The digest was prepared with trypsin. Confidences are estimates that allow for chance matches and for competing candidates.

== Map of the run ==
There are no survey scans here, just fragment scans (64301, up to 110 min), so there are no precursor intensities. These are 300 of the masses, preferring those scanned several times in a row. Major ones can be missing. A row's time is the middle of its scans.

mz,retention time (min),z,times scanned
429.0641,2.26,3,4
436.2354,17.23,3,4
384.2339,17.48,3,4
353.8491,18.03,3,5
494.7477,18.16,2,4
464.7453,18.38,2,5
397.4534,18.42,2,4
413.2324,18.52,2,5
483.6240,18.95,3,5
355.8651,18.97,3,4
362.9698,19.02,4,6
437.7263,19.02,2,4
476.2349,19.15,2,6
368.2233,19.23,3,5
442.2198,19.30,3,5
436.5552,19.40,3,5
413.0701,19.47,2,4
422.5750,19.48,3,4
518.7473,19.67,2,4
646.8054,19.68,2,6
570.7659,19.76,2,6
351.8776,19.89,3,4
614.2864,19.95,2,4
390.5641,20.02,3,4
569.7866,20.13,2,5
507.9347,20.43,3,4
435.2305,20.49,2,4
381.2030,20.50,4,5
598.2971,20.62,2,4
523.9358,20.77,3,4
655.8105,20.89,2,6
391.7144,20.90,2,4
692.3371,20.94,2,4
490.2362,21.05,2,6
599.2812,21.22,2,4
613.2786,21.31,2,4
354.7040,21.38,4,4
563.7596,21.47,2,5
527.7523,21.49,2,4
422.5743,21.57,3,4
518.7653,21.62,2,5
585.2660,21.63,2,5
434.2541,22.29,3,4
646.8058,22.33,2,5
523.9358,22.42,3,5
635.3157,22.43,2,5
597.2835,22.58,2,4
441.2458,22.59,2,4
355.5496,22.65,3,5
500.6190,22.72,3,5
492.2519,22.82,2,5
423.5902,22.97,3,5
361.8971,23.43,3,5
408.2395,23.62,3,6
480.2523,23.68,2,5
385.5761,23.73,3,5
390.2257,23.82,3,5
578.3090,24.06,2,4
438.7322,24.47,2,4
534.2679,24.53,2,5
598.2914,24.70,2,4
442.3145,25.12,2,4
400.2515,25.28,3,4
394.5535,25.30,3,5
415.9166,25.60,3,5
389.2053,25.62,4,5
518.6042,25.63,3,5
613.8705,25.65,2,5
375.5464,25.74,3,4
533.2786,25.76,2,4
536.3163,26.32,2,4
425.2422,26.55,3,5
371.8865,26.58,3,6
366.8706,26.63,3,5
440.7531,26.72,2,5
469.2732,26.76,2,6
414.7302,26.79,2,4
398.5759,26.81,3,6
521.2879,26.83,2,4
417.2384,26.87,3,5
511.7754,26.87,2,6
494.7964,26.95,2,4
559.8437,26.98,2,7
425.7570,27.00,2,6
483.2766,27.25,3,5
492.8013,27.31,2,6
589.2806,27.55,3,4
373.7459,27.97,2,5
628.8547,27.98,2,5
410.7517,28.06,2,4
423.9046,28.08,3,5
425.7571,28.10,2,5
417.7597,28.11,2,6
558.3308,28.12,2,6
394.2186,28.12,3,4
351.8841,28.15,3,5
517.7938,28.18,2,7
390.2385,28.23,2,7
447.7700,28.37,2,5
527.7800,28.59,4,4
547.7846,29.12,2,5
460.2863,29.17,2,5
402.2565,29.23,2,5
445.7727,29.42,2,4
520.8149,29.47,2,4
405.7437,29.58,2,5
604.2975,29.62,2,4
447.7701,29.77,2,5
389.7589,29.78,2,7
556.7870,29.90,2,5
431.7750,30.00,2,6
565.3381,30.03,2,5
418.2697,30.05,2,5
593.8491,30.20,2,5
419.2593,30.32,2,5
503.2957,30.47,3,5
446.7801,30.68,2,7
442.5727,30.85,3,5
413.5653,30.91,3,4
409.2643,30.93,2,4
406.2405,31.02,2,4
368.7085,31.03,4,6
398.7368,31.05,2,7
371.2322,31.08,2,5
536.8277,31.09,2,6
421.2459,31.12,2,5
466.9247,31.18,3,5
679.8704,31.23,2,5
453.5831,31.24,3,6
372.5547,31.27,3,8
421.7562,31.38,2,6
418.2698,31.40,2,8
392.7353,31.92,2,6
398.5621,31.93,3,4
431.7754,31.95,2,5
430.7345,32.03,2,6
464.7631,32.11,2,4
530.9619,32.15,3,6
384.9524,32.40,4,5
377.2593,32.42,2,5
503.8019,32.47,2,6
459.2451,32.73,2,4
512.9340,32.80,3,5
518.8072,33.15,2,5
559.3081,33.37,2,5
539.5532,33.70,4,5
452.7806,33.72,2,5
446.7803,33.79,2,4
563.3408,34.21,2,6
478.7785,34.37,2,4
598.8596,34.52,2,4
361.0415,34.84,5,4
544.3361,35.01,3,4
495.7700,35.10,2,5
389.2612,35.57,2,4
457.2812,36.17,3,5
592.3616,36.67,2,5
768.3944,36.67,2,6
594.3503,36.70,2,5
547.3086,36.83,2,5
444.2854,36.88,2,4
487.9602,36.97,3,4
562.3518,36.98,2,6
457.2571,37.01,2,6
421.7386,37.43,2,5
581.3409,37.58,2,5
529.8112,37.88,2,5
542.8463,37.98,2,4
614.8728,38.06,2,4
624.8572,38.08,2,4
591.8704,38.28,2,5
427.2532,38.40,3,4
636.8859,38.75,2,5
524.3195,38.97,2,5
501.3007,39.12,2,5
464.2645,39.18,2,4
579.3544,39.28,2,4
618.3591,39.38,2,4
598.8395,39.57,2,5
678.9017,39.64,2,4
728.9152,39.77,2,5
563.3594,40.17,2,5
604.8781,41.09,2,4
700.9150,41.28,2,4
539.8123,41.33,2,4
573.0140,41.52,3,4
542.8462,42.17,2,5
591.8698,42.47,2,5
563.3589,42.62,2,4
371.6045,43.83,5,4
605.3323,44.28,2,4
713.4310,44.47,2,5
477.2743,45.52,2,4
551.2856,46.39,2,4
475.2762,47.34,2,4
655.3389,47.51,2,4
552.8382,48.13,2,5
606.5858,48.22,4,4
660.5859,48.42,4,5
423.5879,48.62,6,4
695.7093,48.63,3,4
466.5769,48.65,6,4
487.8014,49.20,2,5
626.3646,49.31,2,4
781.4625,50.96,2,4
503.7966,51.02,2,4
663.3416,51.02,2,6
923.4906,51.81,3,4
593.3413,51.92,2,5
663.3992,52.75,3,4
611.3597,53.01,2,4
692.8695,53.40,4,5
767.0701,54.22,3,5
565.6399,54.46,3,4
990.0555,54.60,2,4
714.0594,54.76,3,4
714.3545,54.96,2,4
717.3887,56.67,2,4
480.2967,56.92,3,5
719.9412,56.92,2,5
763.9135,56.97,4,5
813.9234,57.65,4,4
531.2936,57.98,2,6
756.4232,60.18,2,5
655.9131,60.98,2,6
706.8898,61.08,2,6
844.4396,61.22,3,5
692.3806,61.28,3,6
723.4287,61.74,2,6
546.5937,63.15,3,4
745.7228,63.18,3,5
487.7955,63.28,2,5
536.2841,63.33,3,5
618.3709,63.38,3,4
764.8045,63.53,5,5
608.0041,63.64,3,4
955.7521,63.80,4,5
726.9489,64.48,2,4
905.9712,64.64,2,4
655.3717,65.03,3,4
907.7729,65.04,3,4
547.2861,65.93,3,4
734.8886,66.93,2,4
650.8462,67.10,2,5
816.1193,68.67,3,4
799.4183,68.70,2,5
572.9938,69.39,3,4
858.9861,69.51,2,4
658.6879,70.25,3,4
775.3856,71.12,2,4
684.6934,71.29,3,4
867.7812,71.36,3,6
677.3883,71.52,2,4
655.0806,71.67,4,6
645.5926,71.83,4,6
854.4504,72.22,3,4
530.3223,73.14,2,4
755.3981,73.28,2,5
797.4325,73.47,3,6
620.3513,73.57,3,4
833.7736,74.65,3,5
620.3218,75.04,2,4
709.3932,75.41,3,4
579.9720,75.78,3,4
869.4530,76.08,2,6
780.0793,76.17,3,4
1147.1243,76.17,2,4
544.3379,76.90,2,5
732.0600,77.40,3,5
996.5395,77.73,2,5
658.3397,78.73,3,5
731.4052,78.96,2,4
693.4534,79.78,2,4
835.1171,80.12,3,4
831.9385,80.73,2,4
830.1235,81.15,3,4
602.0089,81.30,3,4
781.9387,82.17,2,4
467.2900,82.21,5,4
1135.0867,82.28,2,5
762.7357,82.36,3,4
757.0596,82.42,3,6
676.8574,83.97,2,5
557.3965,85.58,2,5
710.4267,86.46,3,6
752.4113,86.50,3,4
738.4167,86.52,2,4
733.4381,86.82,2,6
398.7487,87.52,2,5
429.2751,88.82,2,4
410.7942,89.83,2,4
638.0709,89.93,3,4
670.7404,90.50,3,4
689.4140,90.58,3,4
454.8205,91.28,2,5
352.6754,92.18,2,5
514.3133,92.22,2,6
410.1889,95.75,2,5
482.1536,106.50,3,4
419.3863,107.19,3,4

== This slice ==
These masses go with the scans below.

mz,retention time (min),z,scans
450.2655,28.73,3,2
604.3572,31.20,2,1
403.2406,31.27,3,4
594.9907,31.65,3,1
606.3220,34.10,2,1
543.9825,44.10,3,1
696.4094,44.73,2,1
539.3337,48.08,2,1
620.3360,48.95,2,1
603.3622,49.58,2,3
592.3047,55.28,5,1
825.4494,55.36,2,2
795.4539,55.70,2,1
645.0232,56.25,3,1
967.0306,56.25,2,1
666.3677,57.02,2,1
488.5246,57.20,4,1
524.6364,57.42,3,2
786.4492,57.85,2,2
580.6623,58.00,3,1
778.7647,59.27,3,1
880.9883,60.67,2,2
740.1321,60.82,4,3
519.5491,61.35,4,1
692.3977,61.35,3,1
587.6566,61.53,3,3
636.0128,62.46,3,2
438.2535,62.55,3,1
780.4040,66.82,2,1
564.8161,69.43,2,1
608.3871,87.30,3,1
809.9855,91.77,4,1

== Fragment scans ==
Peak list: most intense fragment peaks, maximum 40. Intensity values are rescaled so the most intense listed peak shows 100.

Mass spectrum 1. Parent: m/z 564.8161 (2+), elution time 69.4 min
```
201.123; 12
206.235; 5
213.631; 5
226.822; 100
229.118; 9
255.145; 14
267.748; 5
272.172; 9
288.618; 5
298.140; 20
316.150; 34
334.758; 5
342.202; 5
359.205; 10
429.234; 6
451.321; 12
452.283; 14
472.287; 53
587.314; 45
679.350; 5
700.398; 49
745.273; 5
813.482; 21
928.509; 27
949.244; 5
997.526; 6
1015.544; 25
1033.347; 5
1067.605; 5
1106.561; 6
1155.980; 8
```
Identified fragments: [(272.17, "y2 +PR"), (359.21, "y3 +S"), (472.29, "y4 +L"), (587.31, "y5 +D"), (700.40, "y6 +L"), (813.48, "y7 +L"), (928.51, "y8 +D"), (1015.54, "y9 +S"), (201.12, "b2 +LS"), (316.15, "b3 +D"), (429.23, "b4 +L"), (255.15, "y2-NH3"), (997.53, "y9-H2O"), (298.14, "b3-H2O"), (229.12, "int DL"), (342.20, "int DLL")]
Rank 1: LSDLLDLSPR (secure)

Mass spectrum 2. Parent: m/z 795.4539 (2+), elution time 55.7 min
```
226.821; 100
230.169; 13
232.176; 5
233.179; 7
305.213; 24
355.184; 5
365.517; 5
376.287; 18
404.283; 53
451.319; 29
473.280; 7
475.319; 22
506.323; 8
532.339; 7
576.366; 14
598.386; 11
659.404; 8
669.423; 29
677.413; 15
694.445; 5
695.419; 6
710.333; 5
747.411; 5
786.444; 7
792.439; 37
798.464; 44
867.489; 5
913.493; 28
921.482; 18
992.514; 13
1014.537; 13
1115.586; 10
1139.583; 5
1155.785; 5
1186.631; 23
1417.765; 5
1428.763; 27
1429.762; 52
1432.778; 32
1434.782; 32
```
Identified fragments: [(451.32, "y1 +K(+304.21)"), (598.39, "y2 +F"), (669.42, "y3 +A"), (798.46, "y4 +E"), (1014.54, "y6 +SE"), (576.37, "b3 +(+304.21)-ALS"), (792.44, "b5 +SE"), (921.48, "b6 +E"), (992.51, "b7 +A"), (1139.58, "b8 +F"), (786.44, "prec-H2O^2"), (305.21, "cleaved tag")]
Rank 1: (+304.21)-ALSSEEAFK(+304.21) (favoured)

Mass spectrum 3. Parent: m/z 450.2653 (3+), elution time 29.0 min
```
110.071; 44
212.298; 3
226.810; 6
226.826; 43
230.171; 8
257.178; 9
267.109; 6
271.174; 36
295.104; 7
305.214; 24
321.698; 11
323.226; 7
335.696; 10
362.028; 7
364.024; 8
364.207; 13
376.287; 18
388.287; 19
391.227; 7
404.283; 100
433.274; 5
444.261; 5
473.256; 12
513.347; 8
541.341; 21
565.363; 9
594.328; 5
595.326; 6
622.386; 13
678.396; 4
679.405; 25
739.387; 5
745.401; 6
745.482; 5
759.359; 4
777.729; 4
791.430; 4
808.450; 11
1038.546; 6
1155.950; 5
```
Identified fragments: [(565.36, "y2 +NK(+304.21)"), (622.39, "y3 +G"), (679.41, "y4 +G"), (808.45, "y5 +Q(+0.98)"), (473.26, "y6^2 +H"), (404.28, "b1 +(+304.21)-V"), (541.34, "b2 +H"), (271.17, "b2^2"), (335.70, "b3^2 +Q(+0.98)"), (364.21, "b4^2 +G"), (376.29, "a1"), (513.35, "a2"), (444.26, "prec-H2O^3"), (267.11, "int HQ(+0.98)"), (110.07, "immonium H"), (305.21, "cleaved tag")]
Rank 1: (+304.21)-VHQ(+0.98)GGNK(+304.21) (secure)

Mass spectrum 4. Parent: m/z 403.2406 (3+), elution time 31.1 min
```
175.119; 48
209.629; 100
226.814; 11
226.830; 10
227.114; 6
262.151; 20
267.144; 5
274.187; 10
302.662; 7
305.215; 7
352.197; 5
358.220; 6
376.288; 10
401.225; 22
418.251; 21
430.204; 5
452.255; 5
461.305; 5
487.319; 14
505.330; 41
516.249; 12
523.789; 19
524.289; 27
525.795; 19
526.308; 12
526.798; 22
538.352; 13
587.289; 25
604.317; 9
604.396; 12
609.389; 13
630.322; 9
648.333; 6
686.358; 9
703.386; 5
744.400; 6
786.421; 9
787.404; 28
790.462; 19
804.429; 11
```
Identified fragments: [(175.12, "y1 +R"), (418.25, "y3 +SR"), (209.63, "y3^2"), (267.14, "y4^2 +D"), (604.32, "y5 +A"), (302.66, "y5^2"), (703.39, "y6 +V"), (352.20, "y6^2"), (804.43, "y7 +T"), (505.33, "b2 +(+304.21)-VT"), (604.40, "b3 +V"), (790.46, "b5 +AD"), (401.23, "y3-NH3"), (516.25, "y4-NH3"), (587.29, "y5-NH3"), (686.36, "y6-NH3"), (786.42, "y7-H2O"), (787.40, "y7-NH3"), (487.32, "b2-H2O"), (376.29, "a1"), (430.20, "int ADSR"), (305.22, "cleaved tag")]
Rank 1: (+304.21)-VTVADSRR (secure)

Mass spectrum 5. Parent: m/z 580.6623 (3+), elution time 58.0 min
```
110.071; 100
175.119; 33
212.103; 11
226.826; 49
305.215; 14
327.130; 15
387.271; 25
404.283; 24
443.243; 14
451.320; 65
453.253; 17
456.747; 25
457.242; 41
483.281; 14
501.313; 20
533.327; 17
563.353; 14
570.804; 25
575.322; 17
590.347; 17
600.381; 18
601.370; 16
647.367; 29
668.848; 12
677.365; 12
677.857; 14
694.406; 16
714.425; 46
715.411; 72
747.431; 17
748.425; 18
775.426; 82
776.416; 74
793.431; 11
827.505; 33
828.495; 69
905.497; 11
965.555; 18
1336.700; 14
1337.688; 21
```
Identified fragments: [(175.12, "y1 +R"), (387.27, "y3 +VL"), (501.31, "y4 +N"), (600.38, "y5 +V"), (715.41, "y6 +N(+0.98)"), (828.50, "y7 +L"), (965.56, "y8 +H"), (483.28, "y8^2"), (1336.70, "y12"), (668.85, "y12^2"), (404.28, "b1 +(+304.21)-V"), (533.33, "b2 +E"), (590.35, "b3 +G"), (647.37, "b4 +G"), (775.43, "b5 +Q"), (456.75, "b6^2 +H"), (570.80, "b8^2 +LN(+0.98)"), (677.37, "b10^2 +VN"), (747.43, "a5"), (110.07, "immonium H"), (305.22, "cleaved tag")]
Rank 1: (+304.21)-VEGGQHLN(+0.98)VNVLR (probable)

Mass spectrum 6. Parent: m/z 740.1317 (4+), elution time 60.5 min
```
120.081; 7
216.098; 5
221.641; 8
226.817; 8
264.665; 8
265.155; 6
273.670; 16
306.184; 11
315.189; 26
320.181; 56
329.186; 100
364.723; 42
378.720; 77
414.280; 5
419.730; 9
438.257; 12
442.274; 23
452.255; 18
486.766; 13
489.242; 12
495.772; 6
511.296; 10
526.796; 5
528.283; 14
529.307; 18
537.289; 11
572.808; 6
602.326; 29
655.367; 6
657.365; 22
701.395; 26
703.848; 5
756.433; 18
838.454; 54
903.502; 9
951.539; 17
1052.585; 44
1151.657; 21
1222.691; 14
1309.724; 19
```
Identified fragments: [(489.24, "y4"), (602.33, "y5 +L"), (701.40, "y6 +V"), (838.45, "y7 +H"), (419.73, "y7^2"), (951.54, "y8 +I"), (1052.59, "y9 +T"), (526.80, "y9^2"), (1151.66, "y10 +V"), (1222.69, "y11 +A"), (1309.72, "y12 +S"), (655.37, "y12^2"), (442.27, "b1 +(+304.21)-H"), (221.64, "b1^2"), (529.31, "b2 +S"), (265.16, "b2^2"), (657.37, "b3 +Q"), (329.19, "b3^2"), (756.43, "b4 +V"), (378.72, "b4^2"), (903.50, "b5 +F"), (452.26, "b5^2"), (495.77, "b6^2 +S"), (703.85, "b10^2"), (511.30, "b2-H2O"), (320.18, "b3-H2O^2"), (486.77, "b6-H2O^2"), (537.29, "b7-H2O^2"), (572.81, "b8-H2O^2"), (414.28, "a1"), (216.10, "int SQ"), (120.08, "immonium F")]
Rank 1: (+304.21)-HSQVFSTAEDNQSAVTIHVLQGER (secure)

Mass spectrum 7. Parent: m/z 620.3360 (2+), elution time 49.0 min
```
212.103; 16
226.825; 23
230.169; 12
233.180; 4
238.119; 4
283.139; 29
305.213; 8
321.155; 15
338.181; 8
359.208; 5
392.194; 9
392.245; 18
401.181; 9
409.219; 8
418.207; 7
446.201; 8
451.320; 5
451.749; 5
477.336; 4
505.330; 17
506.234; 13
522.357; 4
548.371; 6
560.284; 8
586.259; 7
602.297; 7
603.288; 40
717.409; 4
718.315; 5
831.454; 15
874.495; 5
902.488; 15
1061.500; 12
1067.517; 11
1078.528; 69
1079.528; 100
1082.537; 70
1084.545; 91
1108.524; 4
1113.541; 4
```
Identified fragments: [(338.18, "y2 +YR"), (409.22, "y3 +A"), (392.25, "b1 +(+304.21)-S"), (505.33, "b2 +L"), (717.41, "b4 +DP"), (831.45, "b5 +N"), (902.49, "b6 +A"), (321.16, "y2-NH3"), (392.19, "y3-NH3"), (506.23, "y4-NH3"), (603.29, "y5-NH3"), (718.32, "y6-NH3"), (477.34, "a2"), (874.50, "a6"), (283.14, "int PNA"), (446.20, "int PNAY"), (305.21, "cleaved tag")]
Rank 1: (+304.21)-SLDPNAYR (secure)

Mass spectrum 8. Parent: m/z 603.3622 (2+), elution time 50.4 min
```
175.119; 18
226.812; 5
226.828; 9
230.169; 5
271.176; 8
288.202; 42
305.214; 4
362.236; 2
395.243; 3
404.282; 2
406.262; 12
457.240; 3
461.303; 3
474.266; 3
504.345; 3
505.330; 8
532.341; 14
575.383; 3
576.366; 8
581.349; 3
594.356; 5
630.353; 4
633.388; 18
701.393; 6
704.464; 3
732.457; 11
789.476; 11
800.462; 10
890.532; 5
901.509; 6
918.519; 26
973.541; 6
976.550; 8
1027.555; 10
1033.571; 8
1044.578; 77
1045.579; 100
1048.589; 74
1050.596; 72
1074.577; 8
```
Identified fragments: [(175.12, "y1 +R"), (288.20, "y2 +I"), (474.27, "y4 +GE"), (630.35, "y6 +GV"), (701.39, "y7 +A"), (800.46, "y8 +V"), (406.26, "b1 +(+304.21)-T"), (505.33, "b2 +V"), (576.37, "b3 +A"), (633.39, "b4 +G"), (732.46, "b5 +V"), (789.48, "b6 +G"), (918.52, "b7 +E"), (271.18, "y2-NH3"), (457.24, "y4-NH3"), (704.46, "a5"), (594.36, "prec-H2O^2"), (305.21, "cleaved tag")]
Rank 1: (+304.21)-TVAGVGEIR (secure)

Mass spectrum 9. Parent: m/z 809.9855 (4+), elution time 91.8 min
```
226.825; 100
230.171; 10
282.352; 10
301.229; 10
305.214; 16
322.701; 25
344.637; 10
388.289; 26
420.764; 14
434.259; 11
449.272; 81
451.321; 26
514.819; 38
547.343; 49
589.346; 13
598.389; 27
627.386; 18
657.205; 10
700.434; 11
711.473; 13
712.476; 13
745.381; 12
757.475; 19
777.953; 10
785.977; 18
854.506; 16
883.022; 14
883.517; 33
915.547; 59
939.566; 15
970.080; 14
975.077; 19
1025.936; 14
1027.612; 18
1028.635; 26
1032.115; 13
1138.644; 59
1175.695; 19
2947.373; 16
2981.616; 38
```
Identified fragments: [(451.32, "y1 +K(+304.21)"), (598.39, "y2 +F"), (711.47, "y3 +L"), (1138.64, "y7"), (785.98, "y8^2 +K(+304.21)"), (854.51, "y9^2 +H"), (883.02, "y10^2 +G"), (939.57, "y11^2 +I"), (975.08, "y12^2 +A"), (434.26, "b1 +(+304.21)-E"), (547.34, "b2 +L"), (757.48, "b4 +PI"), (915.55, "b6 +TG"), (1028.64, "b7 +L"), (1175.70, "b8 +F"), (700.43, "b14^3"), (305.21, "cleaved tag")]
Rank 1: (+304.21)-ELPITGLFLAIGHK(+304.21)PNTDLFK(+304.21) (secure)

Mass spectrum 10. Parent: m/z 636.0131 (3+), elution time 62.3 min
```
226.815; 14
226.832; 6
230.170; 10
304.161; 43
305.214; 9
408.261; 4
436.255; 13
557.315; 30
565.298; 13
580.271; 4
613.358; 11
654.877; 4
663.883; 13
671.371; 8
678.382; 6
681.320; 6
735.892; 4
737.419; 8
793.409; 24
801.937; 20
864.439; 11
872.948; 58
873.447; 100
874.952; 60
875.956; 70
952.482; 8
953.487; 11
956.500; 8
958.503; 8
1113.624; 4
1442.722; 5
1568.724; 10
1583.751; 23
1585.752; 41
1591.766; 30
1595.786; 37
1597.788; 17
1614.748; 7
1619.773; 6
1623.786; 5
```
Identified fragments: [(304.16, "y2 +ER"), (580.27, "y4 +FE"), (681.32, "y5 +T"), (1113.62, "y6 +K(+304.21)"), (557.32, "y6^2"), (671.37, "y8^2 +LD"), (735.89, "y9^2 +E"), (436.26, "b1 +(+304.21)-M"), (565.30, "b2 +E"), (678.38, "b3 +L"), (793.41, "b4 +D"), (613.36, "b5^2 +K(+304.21)"), (663.88, "b6^2 +T"), (737.42, "b7^2 +F"), (801.94, "b8^2 +E"), (654.88, "b6-H2O^2"), (408.26, "a1"), (305.21, "cleaved tag")]
Rank 1: (+304.21)-MELDK(+304.21)TFEER (secure)

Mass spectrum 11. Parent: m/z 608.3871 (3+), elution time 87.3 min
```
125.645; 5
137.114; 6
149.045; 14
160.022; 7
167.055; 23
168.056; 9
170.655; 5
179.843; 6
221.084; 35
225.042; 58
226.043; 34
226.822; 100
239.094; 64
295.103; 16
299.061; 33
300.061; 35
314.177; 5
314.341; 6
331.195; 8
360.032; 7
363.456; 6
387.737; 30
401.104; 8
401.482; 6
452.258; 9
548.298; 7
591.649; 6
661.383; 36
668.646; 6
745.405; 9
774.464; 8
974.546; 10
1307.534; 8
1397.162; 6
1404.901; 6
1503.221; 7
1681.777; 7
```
Identified fragments: [(548.30, "b2 +(+304.21)-QD"), (661.38, "b3 +L"), (774.46, "b4 +I")]
Rank 1: (+304.21)-QDLISVVLSK(+304.21)I (uncertain)

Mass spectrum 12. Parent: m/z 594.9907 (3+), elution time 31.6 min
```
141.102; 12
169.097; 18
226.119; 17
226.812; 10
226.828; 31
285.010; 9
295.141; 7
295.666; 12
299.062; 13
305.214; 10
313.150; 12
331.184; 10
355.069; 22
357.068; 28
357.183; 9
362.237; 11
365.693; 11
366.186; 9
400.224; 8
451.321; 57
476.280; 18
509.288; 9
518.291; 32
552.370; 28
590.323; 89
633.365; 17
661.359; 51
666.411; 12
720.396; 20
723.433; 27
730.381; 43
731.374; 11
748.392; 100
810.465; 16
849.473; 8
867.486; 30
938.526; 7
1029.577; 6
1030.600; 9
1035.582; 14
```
Identified fragments: [(451.32, "y1 +K(+304.21)"), (552.37, "y2 +T"), (666.41, "y3 +N"), (723.43, "y4 +G"), (810.47, "y5 +S"), (867.49, "y6 +G"), (938.53, "y7 +A"), (1035.58, "y8 +P"), (518.29, "y8^2"), (362.24, "b1 +(+304.21)-G"), (476.28, "b2 +N"), (590.32, "b3 +N"), (661.36, "b4 +A"), (748.39, "b5 +S"), (849.47, "y6-H2O"), (509.29, "y8-H2O^2"), (730.38, "b5-H2O"), (633.37, "a4"), (720.40, "a5"), (141.10, "int PA-CO"), (169.10, "int PA"), (226.12, "int PAG"), (313.15, "int SPAG"), (305.21, "cleaved tag")]
Rank 1: (+304.21)-GNNASPAGSGNTK(+304.21) (secure)

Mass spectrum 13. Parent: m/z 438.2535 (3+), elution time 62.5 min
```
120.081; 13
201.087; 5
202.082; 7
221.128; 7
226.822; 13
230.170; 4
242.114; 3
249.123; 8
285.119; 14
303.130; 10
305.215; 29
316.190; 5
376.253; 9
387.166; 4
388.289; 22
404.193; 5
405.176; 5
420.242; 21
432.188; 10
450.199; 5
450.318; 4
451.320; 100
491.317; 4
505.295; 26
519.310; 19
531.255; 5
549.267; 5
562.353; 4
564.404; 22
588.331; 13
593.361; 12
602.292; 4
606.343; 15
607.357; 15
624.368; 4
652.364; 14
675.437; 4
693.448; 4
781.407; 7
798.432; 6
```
Identified fragments: [(451.32, "y1 +K(+304.21)"), (564.40, "y2 +L"), (693.45, "y3 +E"), (202.08, "b2 +SN"), (303.13, "b3 +T"), (450.20, "b4 +F"), (549.27, "b5 +V"), (675.44, "y3-H2O"), (285.12, "b3-H2O"), (432.19, "b4-H2O"), (531.26, "b5-H2O"), (602.29, "b6-H2O"), (201.09, "int AE"), (221.13, "int TF-CO"), (249.12, "int TF"), (120.08, "immonium F"), (305.22, "cleaved tag")]
Rank 1: SNTFVAELK(+304.21) (secure)

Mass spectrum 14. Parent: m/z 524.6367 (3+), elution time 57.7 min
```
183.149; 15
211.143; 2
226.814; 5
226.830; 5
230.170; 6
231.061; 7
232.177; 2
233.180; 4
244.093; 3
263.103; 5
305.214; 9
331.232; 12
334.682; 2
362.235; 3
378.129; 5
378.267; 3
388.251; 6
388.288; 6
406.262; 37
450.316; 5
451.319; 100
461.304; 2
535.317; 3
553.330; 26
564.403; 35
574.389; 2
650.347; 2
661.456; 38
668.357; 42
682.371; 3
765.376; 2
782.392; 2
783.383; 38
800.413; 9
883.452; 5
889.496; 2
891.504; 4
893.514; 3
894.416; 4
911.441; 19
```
Identified fragments: [(451.32, "y1 +K(+304.21)"), (564.40, "y2 +I"), (661.46, "y3 +P"), (331.23, "y3^2"), (406.26, "b1 +(+304.21)-T"), (553.33, "b2 +F"), (668.36, "b3 +D"), (783.38, "b4 +D"), (911.44, "b5 +Q"), (535.32, "b2-H2O"), (650.35, "b3-H2O"), (765.38, "b4-H2O"), (894.42, "b5-NH3"), (378.27, "a1"), (883.45, "a5"), (183.15, "int PI-CO"), (211.14, "int PI"), (231.06, "int DD"), (244.09, "int DQ"), (263.10, "int FD"), (378.13, "int FDD"), (305.21, "cleaved tag")]
Rank 1: (+304.21)-TFDDQPIK(+304.21) (secure)

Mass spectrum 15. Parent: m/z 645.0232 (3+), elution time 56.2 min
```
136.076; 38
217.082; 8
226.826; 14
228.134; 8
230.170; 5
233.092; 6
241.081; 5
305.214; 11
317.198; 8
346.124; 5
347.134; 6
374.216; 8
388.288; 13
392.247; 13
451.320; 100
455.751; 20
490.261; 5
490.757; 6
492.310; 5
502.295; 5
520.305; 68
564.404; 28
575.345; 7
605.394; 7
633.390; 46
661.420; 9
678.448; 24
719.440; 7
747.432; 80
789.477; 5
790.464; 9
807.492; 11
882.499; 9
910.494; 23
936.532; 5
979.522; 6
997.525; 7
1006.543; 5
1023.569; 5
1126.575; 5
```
Identified fragments: [(451.32, "y1 +K(+304.21)"), (564.40, "y2 +L"), (678.45, "y3 +N"), (807.49, "y4 +E"), (936.53, "y5 +E"), (1023.57, "y6 +S"), (392.25, "b1 +(+304.21)-S"), (520.31, "b2 +Q"), (633.39, "b3 +L"), (747.43, "b4 +N"), (910.49, "b5 +Y"), (997.53, "b6 +S"), (1126.58, "b7 +E"), (661.42, "y3-NH3"), (789.48, "y4-H2O"), (790.46, "y4-NH3"), (1006.54, "y6-NH3"), (502.30, "b2-H2O"), (979.52, "b6-H2O"), (492.31, "a2"), (605.39, "a3"), (719.44, "a4"), (882.50, "a5"), (217.08, "int SE"), (228.13, "int LN"), (346.12, "int SEE"), (136.08, "immonium Y"), (305.21, "cleaved tag")]
Rank 1: (+304.21)-SQLNYSEENLK(+304.21) (secure)

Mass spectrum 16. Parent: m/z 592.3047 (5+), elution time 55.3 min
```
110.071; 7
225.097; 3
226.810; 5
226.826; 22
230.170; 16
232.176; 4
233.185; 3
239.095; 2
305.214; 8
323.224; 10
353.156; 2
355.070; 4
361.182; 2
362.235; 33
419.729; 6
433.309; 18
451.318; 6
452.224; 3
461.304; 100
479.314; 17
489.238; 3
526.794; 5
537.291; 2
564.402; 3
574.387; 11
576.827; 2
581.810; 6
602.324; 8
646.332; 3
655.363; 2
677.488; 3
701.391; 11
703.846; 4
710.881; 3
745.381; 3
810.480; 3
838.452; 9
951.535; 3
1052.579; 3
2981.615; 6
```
Same neutral mass as scan 6, in a different charge state, but 5 min earlier. Recurring here: scan 6's y5, y6, y7, y7^2, y8, y9, y9^2 and y12^2.
Identified fragments: [(361.18, "y3 +GER"), (489.24, "y4 +Q"), (602.32, "y5 +L"), (701.39, "y6 +V"), (838.45, "y7 +H"), (419.73, "y7^2"), (951.54, "y8 +I"), (1052.58, "y9 +T"), (526.79, "y9^2"), (655.36, "y12^2 +SAV"), (581.81, "b8^2"), (646.33, "b9^2 +E"), (703.85, "b10^2 +D"), (710.88, "y13-NH3^2"), (537.29, "b7-H2O^2"), (110.07, "immonium H"), (305.21, "cleaved tag")]
Rank 1: (+304.21)-HSQVFSTAEDNQSAVTIHVLQGER (probable)

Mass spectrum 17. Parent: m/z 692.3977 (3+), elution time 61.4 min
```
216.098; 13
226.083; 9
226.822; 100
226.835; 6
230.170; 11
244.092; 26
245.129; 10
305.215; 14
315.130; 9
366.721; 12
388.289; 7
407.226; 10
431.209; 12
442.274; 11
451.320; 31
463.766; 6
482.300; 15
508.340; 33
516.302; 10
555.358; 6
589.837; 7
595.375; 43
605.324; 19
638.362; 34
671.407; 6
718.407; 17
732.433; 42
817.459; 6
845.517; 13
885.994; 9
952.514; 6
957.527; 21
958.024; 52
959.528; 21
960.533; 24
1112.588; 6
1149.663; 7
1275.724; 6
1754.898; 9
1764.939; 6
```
Identified fragments: [(482.30, "y5^2"), (1149.66, "y7 +AD"), (817.46, "y11^2"), (442.27, "b1 +(+304.21)-H"), (555.36, "b2 +L"), (407.23, "b4^2 +EE"), (463.77, "b5^2 +L"), (1112.59, "b7 +AD"), (305.22, "cleaved tag")]
Rank 1: (+304.21)-HLEELADEINK(+304.21)R (probable)

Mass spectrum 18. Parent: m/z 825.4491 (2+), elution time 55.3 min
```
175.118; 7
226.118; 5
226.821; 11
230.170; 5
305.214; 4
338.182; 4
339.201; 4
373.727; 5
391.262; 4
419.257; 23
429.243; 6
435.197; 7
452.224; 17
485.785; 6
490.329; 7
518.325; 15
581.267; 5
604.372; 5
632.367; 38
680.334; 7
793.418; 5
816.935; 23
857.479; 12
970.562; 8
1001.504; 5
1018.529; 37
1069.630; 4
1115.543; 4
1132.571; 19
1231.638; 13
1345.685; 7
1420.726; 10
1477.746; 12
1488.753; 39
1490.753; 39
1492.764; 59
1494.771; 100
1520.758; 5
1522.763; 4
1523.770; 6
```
Identified fragments: [(175.12, "y1 +R"), (338.18, "y2 +Y"), (452.22, "y3 +N"), (581.27, "y4 +E"), (680.33, "y5 +V"), (793.42, "y6 +I"), (1018.53, "y8 +PQ"), (1132.57, "y9 +N"), (1231.64, "y10 +V"), (419.26, "b1 +(+304.21)-N"), (518.33, "b2 +V"), (632.37, "b3 +N"), (857.48, "b5 +PQ"), (970.56, "b6 +I"), (1069.63, "b7 +V"), (435.20, "y3-NH3"), (1001.50, "y8-NH3"), (1115.54, "y9-NH3"), (391.26, "a1"), (490.33, "a2"), (604.37, "a3"), (816.94, "prec-NH3^2"), (226.12, "int PQ"), (339.20, "int PQI"), (305.21, "cleaved tag")]
Rank 1: (+304.21)-NVNPQIVENYR (secure)

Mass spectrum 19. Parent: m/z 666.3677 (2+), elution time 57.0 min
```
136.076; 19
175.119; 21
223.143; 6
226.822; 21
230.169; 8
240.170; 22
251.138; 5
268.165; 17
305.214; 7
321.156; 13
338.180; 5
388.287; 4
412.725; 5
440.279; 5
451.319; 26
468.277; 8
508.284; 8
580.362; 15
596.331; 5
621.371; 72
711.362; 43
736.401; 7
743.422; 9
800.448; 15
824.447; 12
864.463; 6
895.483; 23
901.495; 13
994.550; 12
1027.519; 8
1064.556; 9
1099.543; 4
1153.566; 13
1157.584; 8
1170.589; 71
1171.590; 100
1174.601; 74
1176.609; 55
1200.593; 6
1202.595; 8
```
Identified fragments: [(175.12, "y1 +R"), (338.18, "y2 +Y"), (508.28, "y4 +AV"), (621.37, "y5 +I"), (736.40, "y6 +D"), (864.46, "y7 +Q"), (468.28, "b1 +(+304.21)-Y"), (596.33, "b2 +Q"), (711.36, "b3 +D"), (824.45, "b4 +I"), (895.48, "b5 +A"), (994.55, "b6 +V"), (321.16, "y2-NH3"), (440.28, "a1"), (136.08, "immonium Y"), (305.21, "cleaved tag")]
Rank 1: (+304.21)-YQDIAVYR (secure)

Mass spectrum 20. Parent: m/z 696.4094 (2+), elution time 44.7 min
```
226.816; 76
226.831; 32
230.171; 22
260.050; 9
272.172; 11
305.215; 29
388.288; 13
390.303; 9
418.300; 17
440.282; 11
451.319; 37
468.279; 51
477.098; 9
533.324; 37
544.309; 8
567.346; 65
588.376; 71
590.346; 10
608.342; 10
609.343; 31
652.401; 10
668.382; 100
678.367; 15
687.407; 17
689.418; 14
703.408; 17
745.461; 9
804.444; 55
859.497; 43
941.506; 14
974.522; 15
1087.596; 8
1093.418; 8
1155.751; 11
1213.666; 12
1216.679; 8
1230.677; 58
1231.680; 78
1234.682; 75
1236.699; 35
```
Identified fragments: [(451.32, "y1 +K(+304.21)"), (588.38, "y2 +H"), (703.41, "y3 +D"), (859.50, "y5 +GV"), (974.52, "y6 +D"), (418.30, "b1 +(+304.21)-I"), (533.32, "b2 +D"), (590.35, "b3 +G"), (689.42, "b4 +V"), (804.44, "b5 +D"), (941.51, "b6 +H"), (390.30, "a1"), (687.41, "prec-H2O^2"), (305.22, "cleaved tag")]
Rank 1: (+304.21)-IDGVDHK(+304.21) (secure)

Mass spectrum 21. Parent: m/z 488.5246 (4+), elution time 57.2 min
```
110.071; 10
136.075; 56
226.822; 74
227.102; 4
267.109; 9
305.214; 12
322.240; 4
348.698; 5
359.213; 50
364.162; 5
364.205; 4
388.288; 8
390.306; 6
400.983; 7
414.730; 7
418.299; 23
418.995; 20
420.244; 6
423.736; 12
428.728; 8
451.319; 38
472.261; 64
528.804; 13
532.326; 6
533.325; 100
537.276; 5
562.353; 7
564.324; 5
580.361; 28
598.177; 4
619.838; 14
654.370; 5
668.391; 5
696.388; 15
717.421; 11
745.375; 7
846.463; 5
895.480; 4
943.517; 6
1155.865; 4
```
Identified fragments: [(451.32, "y1 +K(+304.21)"), (580.36, "y2 +E"), (717.42, "y3 +H"), (359.21, "y3^2"), (846.46, "y4 +E"), (423.74, "y4^2"), (943.52, "y5 +P"), (472.26, "y5^2"), (528.80, "y6^2 +L"), (564.32, "y7^2 +A"), (418.30, "b1 +(+304.21)-I"), (533.33, "b2 +D"), (696.39, "b3 +Y"), (895.48, "b5 +QA"), (562.35, "y2-H2O"), (414.73, "y4-H2O^2"), (619.84, "y8-NH3^2"), (390.31, "a1"), (668.39, "a3"), (227.10, "int PE"), (267.11, "int EH"), (364.16, "int PEH"), (110.07, "immonium H"), (136.08, "immonium Y"), (305.21, "cleaved tag")]
Rank 1: (+304.21)-IDYQALPEHEK(+304.21) (secure)

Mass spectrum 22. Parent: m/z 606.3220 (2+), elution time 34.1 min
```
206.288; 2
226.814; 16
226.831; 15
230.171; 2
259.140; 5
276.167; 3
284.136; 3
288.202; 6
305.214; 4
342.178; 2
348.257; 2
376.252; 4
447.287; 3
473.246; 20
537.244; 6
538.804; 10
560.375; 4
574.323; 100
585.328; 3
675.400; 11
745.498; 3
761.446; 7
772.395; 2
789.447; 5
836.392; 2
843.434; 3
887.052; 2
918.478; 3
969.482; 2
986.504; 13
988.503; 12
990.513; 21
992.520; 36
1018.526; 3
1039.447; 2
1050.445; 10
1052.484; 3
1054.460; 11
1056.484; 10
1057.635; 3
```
Identified fragments: [(276.17, "y2 +TR"), (537.24, "y4 +NM(+15.99)"), (836.39, "y7 +ALD"), (376.25, "b1 +(+304.21)-A"), (447.29, "b2 +A"), (560.38, "b3 +L"), (675.40, "b4 +D"), (789.45, "b5 +N"), (259.14, "y2-NH3"), (473.25, "y4-CH4SO"), (772.40, "y7-CH4SO"), (918.48, "b6-H2O"), (348.26, "a1"), (761.45, "a5"), (574.32, "prec-CH4SO^2"), (305.21, "cleaved tag")]
Rank 1: (+304.21)-AALDNM(+15.99)TR (probable)

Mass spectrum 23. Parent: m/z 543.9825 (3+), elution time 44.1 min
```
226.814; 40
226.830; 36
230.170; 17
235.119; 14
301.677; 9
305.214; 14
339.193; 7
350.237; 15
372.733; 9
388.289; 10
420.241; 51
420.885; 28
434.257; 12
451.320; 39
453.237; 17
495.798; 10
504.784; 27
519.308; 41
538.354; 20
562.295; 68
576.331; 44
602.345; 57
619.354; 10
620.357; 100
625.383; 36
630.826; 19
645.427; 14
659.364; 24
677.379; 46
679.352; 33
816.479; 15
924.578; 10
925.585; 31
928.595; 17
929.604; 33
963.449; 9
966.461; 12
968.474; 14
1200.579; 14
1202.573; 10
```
Identified fragments: [(451.32, "y1 +K(+304.21)"), (538.35, "y2 +S"), (625.38, "y3 +S"), (434.26, "b1 +(+304.21)-Q(+0.98)"), (576.33, "b3 +AA"), (677.38, "b4 +T"), (659.36, "b4-H2O"), (305.21, "cleaved tag")]
Rank 1: (+304.21)-Q(+0.98)AATLSQSSK(+304.21) (secure)

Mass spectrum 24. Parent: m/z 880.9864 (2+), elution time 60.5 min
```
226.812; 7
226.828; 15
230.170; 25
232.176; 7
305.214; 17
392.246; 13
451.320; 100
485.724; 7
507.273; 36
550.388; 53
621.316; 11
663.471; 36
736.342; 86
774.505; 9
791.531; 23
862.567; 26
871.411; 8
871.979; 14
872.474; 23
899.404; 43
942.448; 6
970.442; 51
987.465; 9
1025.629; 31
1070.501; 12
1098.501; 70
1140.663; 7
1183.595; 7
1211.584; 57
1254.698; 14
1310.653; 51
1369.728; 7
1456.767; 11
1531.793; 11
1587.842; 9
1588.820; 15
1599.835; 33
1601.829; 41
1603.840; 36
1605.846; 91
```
Identified fragments: [(451.32, "y1 +K(+304.21)"), (550.39, "y2 +V"), (663.47, "y3 +L"), (791.53, "y4 +Q"), (862.57, "y5 +A"), (1025.63, "y6 +Y"), (1140.66, "y7 +D"), (1254.70, "y8 +N"), (1369.73, "y9 +D"), (392.25, "b1 +(+304.21)-S"), (507.27, "b2 +D"), (621.32, "b3 +N"), (736.34, "b4 +D"), (899.40, "b5 +Y"), (970.44, "b6 +A"), (1098.50, "b7 +Q"), (1211.58, "b8 +L"), (1310.65, "b9 +V"), (774.51, "y4-NH3"), (871.41, "a5"), (942.45, "a6"), (1070.50, "a7"), (1183.60, "a8"), (871.98, "prec-H2O^2"), (872.47, "prec-NH3^2"), (305.21, "cleaved tag")]
Rank 1: (+304.21)-SDNDYAQLVK(+304.21) (secure)

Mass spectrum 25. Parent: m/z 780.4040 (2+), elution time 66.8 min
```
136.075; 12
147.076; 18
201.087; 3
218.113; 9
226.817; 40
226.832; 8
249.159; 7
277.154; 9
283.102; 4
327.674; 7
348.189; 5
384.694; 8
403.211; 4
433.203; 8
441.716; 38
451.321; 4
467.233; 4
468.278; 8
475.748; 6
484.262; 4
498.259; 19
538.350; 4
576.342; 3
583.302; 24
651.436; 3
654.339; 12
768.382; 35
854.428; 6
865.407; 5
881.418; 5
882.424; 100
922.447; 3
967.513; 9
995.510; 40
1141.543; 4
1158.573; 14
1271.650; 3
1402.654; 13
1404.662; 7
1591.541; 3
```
Identified fragments: [(147.08, "y1 +Q"), (218.11, "y2 +A"), (468.28, "b1 +(+304.21)-Y"), (583.30, "b2 +D"), (654.34, "b3 +A"), (768.38, "b4 +N"), (882.42, "b5 +N"), (995.51, "b6 +I"), (1158.57, "b7 +Y"), (1271.65, "b8 +L"), (201.09, "y2-NH3"), (1141.54, "b7-NH3"), (854.43, "a5"), (967.51, "a6"), (249.16, "int IY-CO"), (277.15, "int IY"), (348.19, "int YLA"), (136.08, "immonium Y")]
Rank 1: (+304.21)-YDANNIYLAAQ (secure)

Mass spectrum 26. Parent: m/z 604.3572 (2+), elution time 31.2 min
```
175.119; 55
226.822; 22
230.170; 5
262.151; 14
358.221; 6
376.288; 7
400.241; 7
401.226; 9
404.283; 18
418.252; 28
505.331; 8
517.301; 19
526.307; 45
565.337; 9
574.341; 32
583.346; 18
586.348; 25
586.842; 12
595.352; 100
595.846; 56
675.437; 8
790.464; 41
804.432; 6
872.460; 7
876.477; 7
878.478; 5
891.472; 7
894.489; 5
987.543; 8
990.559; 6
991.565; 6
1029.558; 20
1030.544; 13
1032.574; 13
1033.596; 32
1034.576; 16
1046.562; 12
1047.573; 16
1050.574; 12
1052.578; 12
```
Same neutral mass as scan 4, at another charge and at about the same time. Shared peaks include that scan's b2, b5, y1, y3 and y7.
Identified fragments: [(175.12, "y1 +R"), (418.25, "y3 +SR"), (804.43, "y7"), (404.28, "b1 +(+304.21)-V"), (505.33, "b2 +T"), (675.44, "b4 +VA"), (790.46, "b5 +D"), (1033.60, "b7 +SR"), (517.30, "b7^2"), (400.24, "y3-H2O"), (401.23, "y3-NH3"), (376.29, "a1"), (595.35, "prec-H2O^2"), (595.85, "prec-NH3^2")]
Rank 1: (+304.21)-VTVADSRR (probable)

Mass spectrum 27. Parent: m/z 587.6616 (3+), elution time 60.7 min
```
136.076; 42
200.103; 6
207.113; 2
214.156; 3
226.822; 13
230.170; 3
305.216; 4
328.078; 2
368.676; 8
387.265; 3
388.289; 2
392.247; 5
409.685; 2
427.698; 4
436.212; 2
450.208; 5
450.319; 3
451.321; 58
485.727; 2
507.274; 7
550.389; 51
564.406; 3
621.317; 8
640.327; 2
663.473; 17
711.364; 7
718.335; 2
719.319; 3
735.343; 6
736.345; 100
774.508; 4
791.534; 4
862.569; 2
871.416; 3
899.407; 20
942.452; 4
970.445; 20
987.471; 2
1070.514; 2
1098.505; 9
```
The same neutral mass as scan 24, at another charge and at about the same time. Recurring here: scan 24's b5, b6, b7, y1, y2, y3, y4 and y5.
Identified fragments: [(451.32, "y1 +K(+304.21)"), (550.39, "y2 +V"), (663.47, "y3 +L"), (791.53, "y4 +Q"), (862.57, "y5 +A"), (392.25, "b1 +(+304.21)-S"), (507.27, "b2 +D"), (621.32, "b3 +N"), (736.35, "b4 +D"), (899.41, "b5 +Y"), (970.45, "b6 +A"), (1098.51, "b7 +Q"), (774.51, "y4-NH3"), (718.34, "b4-H2O"), (719.32, "b4-NH3"), (871.42, "a5"), (942.45, "a6"), (1070.51, "a7"), (200.10, "int AQ"), (136.08, "immonium Y"), (305.22, "cleaved tag")]
Rank 1: (+304.21)-SDNDYAQLVK(+304.21) (secure)

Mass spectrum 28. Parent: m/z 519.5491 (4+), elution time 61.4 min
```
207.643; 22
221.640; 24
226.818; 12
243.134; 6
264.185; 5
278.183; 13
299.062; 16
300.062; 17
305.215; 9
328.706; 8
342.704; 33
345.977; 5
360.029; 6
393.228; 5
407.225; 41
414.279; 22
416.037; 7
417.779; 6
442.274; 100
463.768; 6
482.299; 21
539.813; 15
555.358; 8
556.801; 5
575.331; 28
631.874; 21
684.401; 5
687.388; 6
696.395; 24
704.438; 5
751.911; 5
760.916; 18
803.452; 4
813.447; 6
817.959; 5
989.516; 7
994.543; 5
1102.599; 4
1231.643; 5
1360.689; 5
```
The same neutral mass as scan 17, at another charge and at about the same time. Shared peaks include scan 17's b1, b2, b4^2, b5^2 and y5^2.
Identified fragments: [(417.78, "y4^2"), (482.30, "y5^2 +E"), (539.81, "y6^2 +D"), (575.33, "y7^2 +A"), (631.87, "y8^2 +L"), (696.40, "y9^2 +E"), (760.92, "y10^2 +E"), (442.27, "b1 +(+304.21)-H"), (221.64, "b1^2"), (555.36, "b2 +L"), (278.18, "b2^2"), (684.40, "b3 +E"), (342.70, "b3^2"), (813.45, "b4 +E"), (407.23, "b4^2"), (463.77, "b5^2 +L"), (556.80, "b7^2 +AD"), (704.44, "y3-NH3"), (687.39, "y9-H2O^2"), (751.91, "y10-H2O^2"), (414.28, "a1"), (243.13, "int LE"), (305.22, "cleaved tag")]
Rank 1: (+304.21)-HLEELADEINK(+304.21)R (secure)

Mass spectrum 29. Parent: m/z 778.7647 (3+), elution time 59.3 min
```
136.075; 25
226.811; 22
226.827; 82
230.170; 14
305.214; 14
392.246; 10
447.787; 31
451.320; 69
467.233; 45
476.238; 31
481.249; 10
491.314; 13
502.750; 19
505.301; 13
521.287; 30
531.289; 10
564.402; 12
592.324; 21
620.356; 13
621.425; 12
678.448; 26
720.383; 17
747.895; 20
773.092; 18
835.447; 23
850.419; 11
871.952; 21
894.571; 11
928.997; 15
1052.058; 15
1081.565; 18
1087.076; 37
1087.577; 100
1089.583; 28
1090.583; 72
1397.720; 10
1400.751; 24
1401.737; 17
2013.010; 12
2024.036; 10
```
Identified fragments: [(894.57, "y5"), (447.79, "y5^2"), (505.30, "y6^2 +D"), (392.25, "b1 +(+304.21)-S"), (491.31, "b2 +V"), (620.36, "b3 +E"), (835.45, "b5 +SQ"), (773.09, "prec-NH3^3"), (136.08, "immonium Y"), (305.21, "cleaved tag")]
Rank 1: (+304.21)-SVESQVYIDDK(+304.21)SLSR (secure)

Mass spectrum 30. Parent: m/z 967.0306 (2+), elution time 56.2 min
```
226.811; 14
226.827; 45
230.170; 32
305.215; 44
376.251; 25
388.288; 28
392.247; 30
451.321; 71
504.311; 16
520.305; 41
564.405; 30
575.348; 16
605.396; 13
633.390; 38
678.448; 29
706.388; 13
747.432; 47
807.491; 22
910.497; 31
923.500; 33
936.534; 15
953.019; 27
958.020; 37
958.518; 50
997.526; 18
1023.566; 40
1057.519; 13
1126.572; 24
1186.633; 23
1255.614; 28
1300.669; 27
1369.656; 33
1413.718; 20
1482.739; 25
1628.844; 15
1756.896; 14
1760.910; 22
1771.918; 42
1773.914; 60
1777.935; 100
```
Same neutral mass as scan 15, in a different charge state and at about the same time. Recurring here: that scan's b6, b7, y1, y2, y3, y4, y5 and y6.
Identified fragments: [(451.32, "y1 +K(+304.21)"), (564.41, "y2 +L"), (678.45, "y3 +N"), (807.49, "y4 +E"), (936.53, "y5 +E"), (1023.57, "y6 +S"), (1186.63, "y7 +Y"), (1300.67, "y8 +N"), (392.25, "b1 +(+304.21)-S"), (520.31, "b2 +Q"), (633.39, "b3 +L"), (747.43, "b4 +N"), (910.50, "b5 +Y"), (997.53, "b6 +S"), (1126.57, "b7 +E"), (1255.61, "b8 +E"), (1369.66, "b9 +N"), (1482.74, "b10 +L"), (605.40, "a3"), (958.02, "prec-H2O^2"), (958.52, "prec-NH3^2"), (305.22, "cleaved tag")]
Rank 1: (+304.21)-SQLNYSEENLK(+304.21) (secure)

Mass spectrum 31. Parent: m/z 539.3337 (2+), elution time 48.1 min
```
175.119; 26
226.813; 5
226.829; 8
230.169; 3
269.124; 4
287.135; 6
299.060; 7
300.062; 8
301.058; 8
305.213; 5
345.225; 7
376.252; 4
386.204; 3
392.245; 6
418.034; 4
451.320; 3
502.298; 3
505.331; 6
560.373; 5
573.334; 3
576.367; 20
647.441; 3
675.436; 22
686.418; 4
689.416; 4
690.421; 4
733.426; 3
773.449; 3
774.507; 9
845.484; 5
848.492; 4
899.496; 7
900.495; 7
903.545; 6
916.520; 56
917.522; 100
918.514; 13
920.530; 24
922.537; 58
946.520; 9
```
Identified fragments: [(175.12, "y1 +R"), (502.30, "y4 +VVE"), (573.33, "y5 +A"), (686.42, "y6 +I"), (392.25, "b1 +(+304.21)-S"), (505.33, "b2 +I"), (576.37, "b3 +A"), (675.44, "b4 +V"), (774.51, "b5 +V"), (903.55, "b6 +E"), (287.14, "y2-NH3"), (386.20, "y3-NH3"), (647.44, "a4"), (305.21, "cleaved tag")]
Rank 1: (+304.21)-SIAVVER (probable)

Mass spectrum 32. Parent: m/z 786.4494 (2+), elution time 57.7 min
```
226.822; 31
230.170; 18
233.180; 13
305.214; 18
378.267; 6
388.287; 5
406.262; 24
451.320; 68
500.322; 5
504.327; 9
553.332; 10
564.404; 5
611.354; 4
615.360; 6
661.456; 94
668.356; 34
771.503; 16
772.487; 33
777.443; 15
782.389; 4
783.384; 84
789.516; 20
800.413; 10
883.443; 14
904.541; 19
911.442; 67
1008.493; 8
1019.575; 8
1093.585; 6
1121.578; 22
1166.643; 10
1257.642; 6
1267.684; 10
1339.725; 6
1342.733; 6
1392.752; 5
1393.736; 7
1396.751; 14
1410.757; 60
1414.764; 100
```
Same neutral mass as scan 14, in a different charge state and at about the same time. Shared peaks include that scan's b1, b2, b3, b4, b5, y1, y2 and y3.
Identified fragments: [(451.32, "y1 +K(+304.21)"), (564.40, "y2 +I"), (661.46, "y3 +P"), (789.52, "y4 +Q"), (904.54, "y5 +D"), (1019.58, "y6 +D"), (1166.64, "y7 +F"), (406.26, "b1 +(+304.21)-T"), (553.33, "b2 +F"), (668.36, "b3 +D"), (783.38, "b4 +D"), (911.44, "b5 +Q"), (1008.49, "b6 +P"), (1121.58, "b7 +I"), (771.50, "y4-H2O"), (772.49, "y4-NH3"), (378.27, "a1"), (883.44, "a5"), (1093.59, "a7"), (777.44, "prec-H2O^2"), (305.21, "cleaved tag")]
Rank 1: (+304.21)-TFDDQPIK(+304.21) (secure)

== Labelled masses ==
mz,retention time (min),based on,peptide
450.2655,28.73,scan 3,(+304.21)-VHQ(+0.98)GGNK(+304.21)
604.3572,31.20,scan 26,(+304.21)-VTVADSRR
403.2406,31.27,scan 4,(+304.21)-VTVADSRR
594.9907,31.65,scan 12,(+304.21)-GNNASPAGSGNTK(+304.21)
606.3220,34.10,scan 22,(+304.21)-AALDNM(+15.99)TR
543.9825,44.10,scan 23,(+304.21)-Q(+0.98)AATLSQSSK(+304.21)
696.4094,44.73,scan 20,(+304.21)-IDGVDHK(+304.21)
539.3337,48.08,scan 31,(+304.21)-SIAVVER
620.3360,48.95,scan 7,(+304.21)-SLDPNAYR
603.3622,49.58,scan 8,(+304.21)-TVAGVGEIR
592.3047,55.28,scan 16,(+304.21)-HSQVFSTAEDNQSAVTIHVLQGER
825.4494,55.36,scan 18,(+304.21)-NVNPQIVENYR
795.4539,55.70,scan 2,(+304.21)-ALSSEEAFK(+304.21) (uncertain)
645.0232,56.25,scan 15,(+304.21)-SQLNYSEENLK(+304.21)
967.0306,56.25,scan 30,(+304.21)-SQLNYSEENLK(+304.21)
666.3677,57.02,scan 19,(+304.21)-YQDIAVYR
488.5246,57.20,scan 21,(+304.21)-IDYQALPEHEK(+304.21)
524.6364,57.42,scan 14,(+304.21)-TFDDQPIK(+304.21)
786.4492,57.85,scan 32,(+304.21)-TFDDQPIK(+304.21)
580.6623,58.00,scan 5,(+304.21)-VEGGQHLN(+0.98)VNVLR
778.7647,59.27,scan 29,(+304.21)-SVESQVYIDDK(+304.21)SLSR
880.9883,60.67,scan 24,(+304.21)-SDNDYAQLVK(+304.21)
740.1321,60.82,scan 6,(+304.21)-HSQVFSTAEDNQSAVTIHVLQGER
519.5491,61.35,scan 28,(+304.21)-HLEELADEINK(+304.21)R
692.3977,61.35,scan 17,(+304.21)-HLEELADEINK(+304.21)R
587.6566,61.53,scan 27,(+304.21)-SDNDYAQLVK(+304.21)
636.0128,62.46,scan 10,(+304.21)-MELDK(+304.21)TFEER
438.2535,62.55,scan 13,SNTFVAELK(+304.21)
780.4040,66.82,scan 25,(+304.21)-YDANNIYLAAQ
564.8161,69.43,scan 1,LSDLLDLSPR
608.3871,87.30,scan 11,(+304.21)-QDLISVVLSK(+304.21)I (only a guess)
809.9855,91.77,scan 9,(+304.21)-ELPITGLFLAIGHK(+304.21)PNTDLFK(+304.21)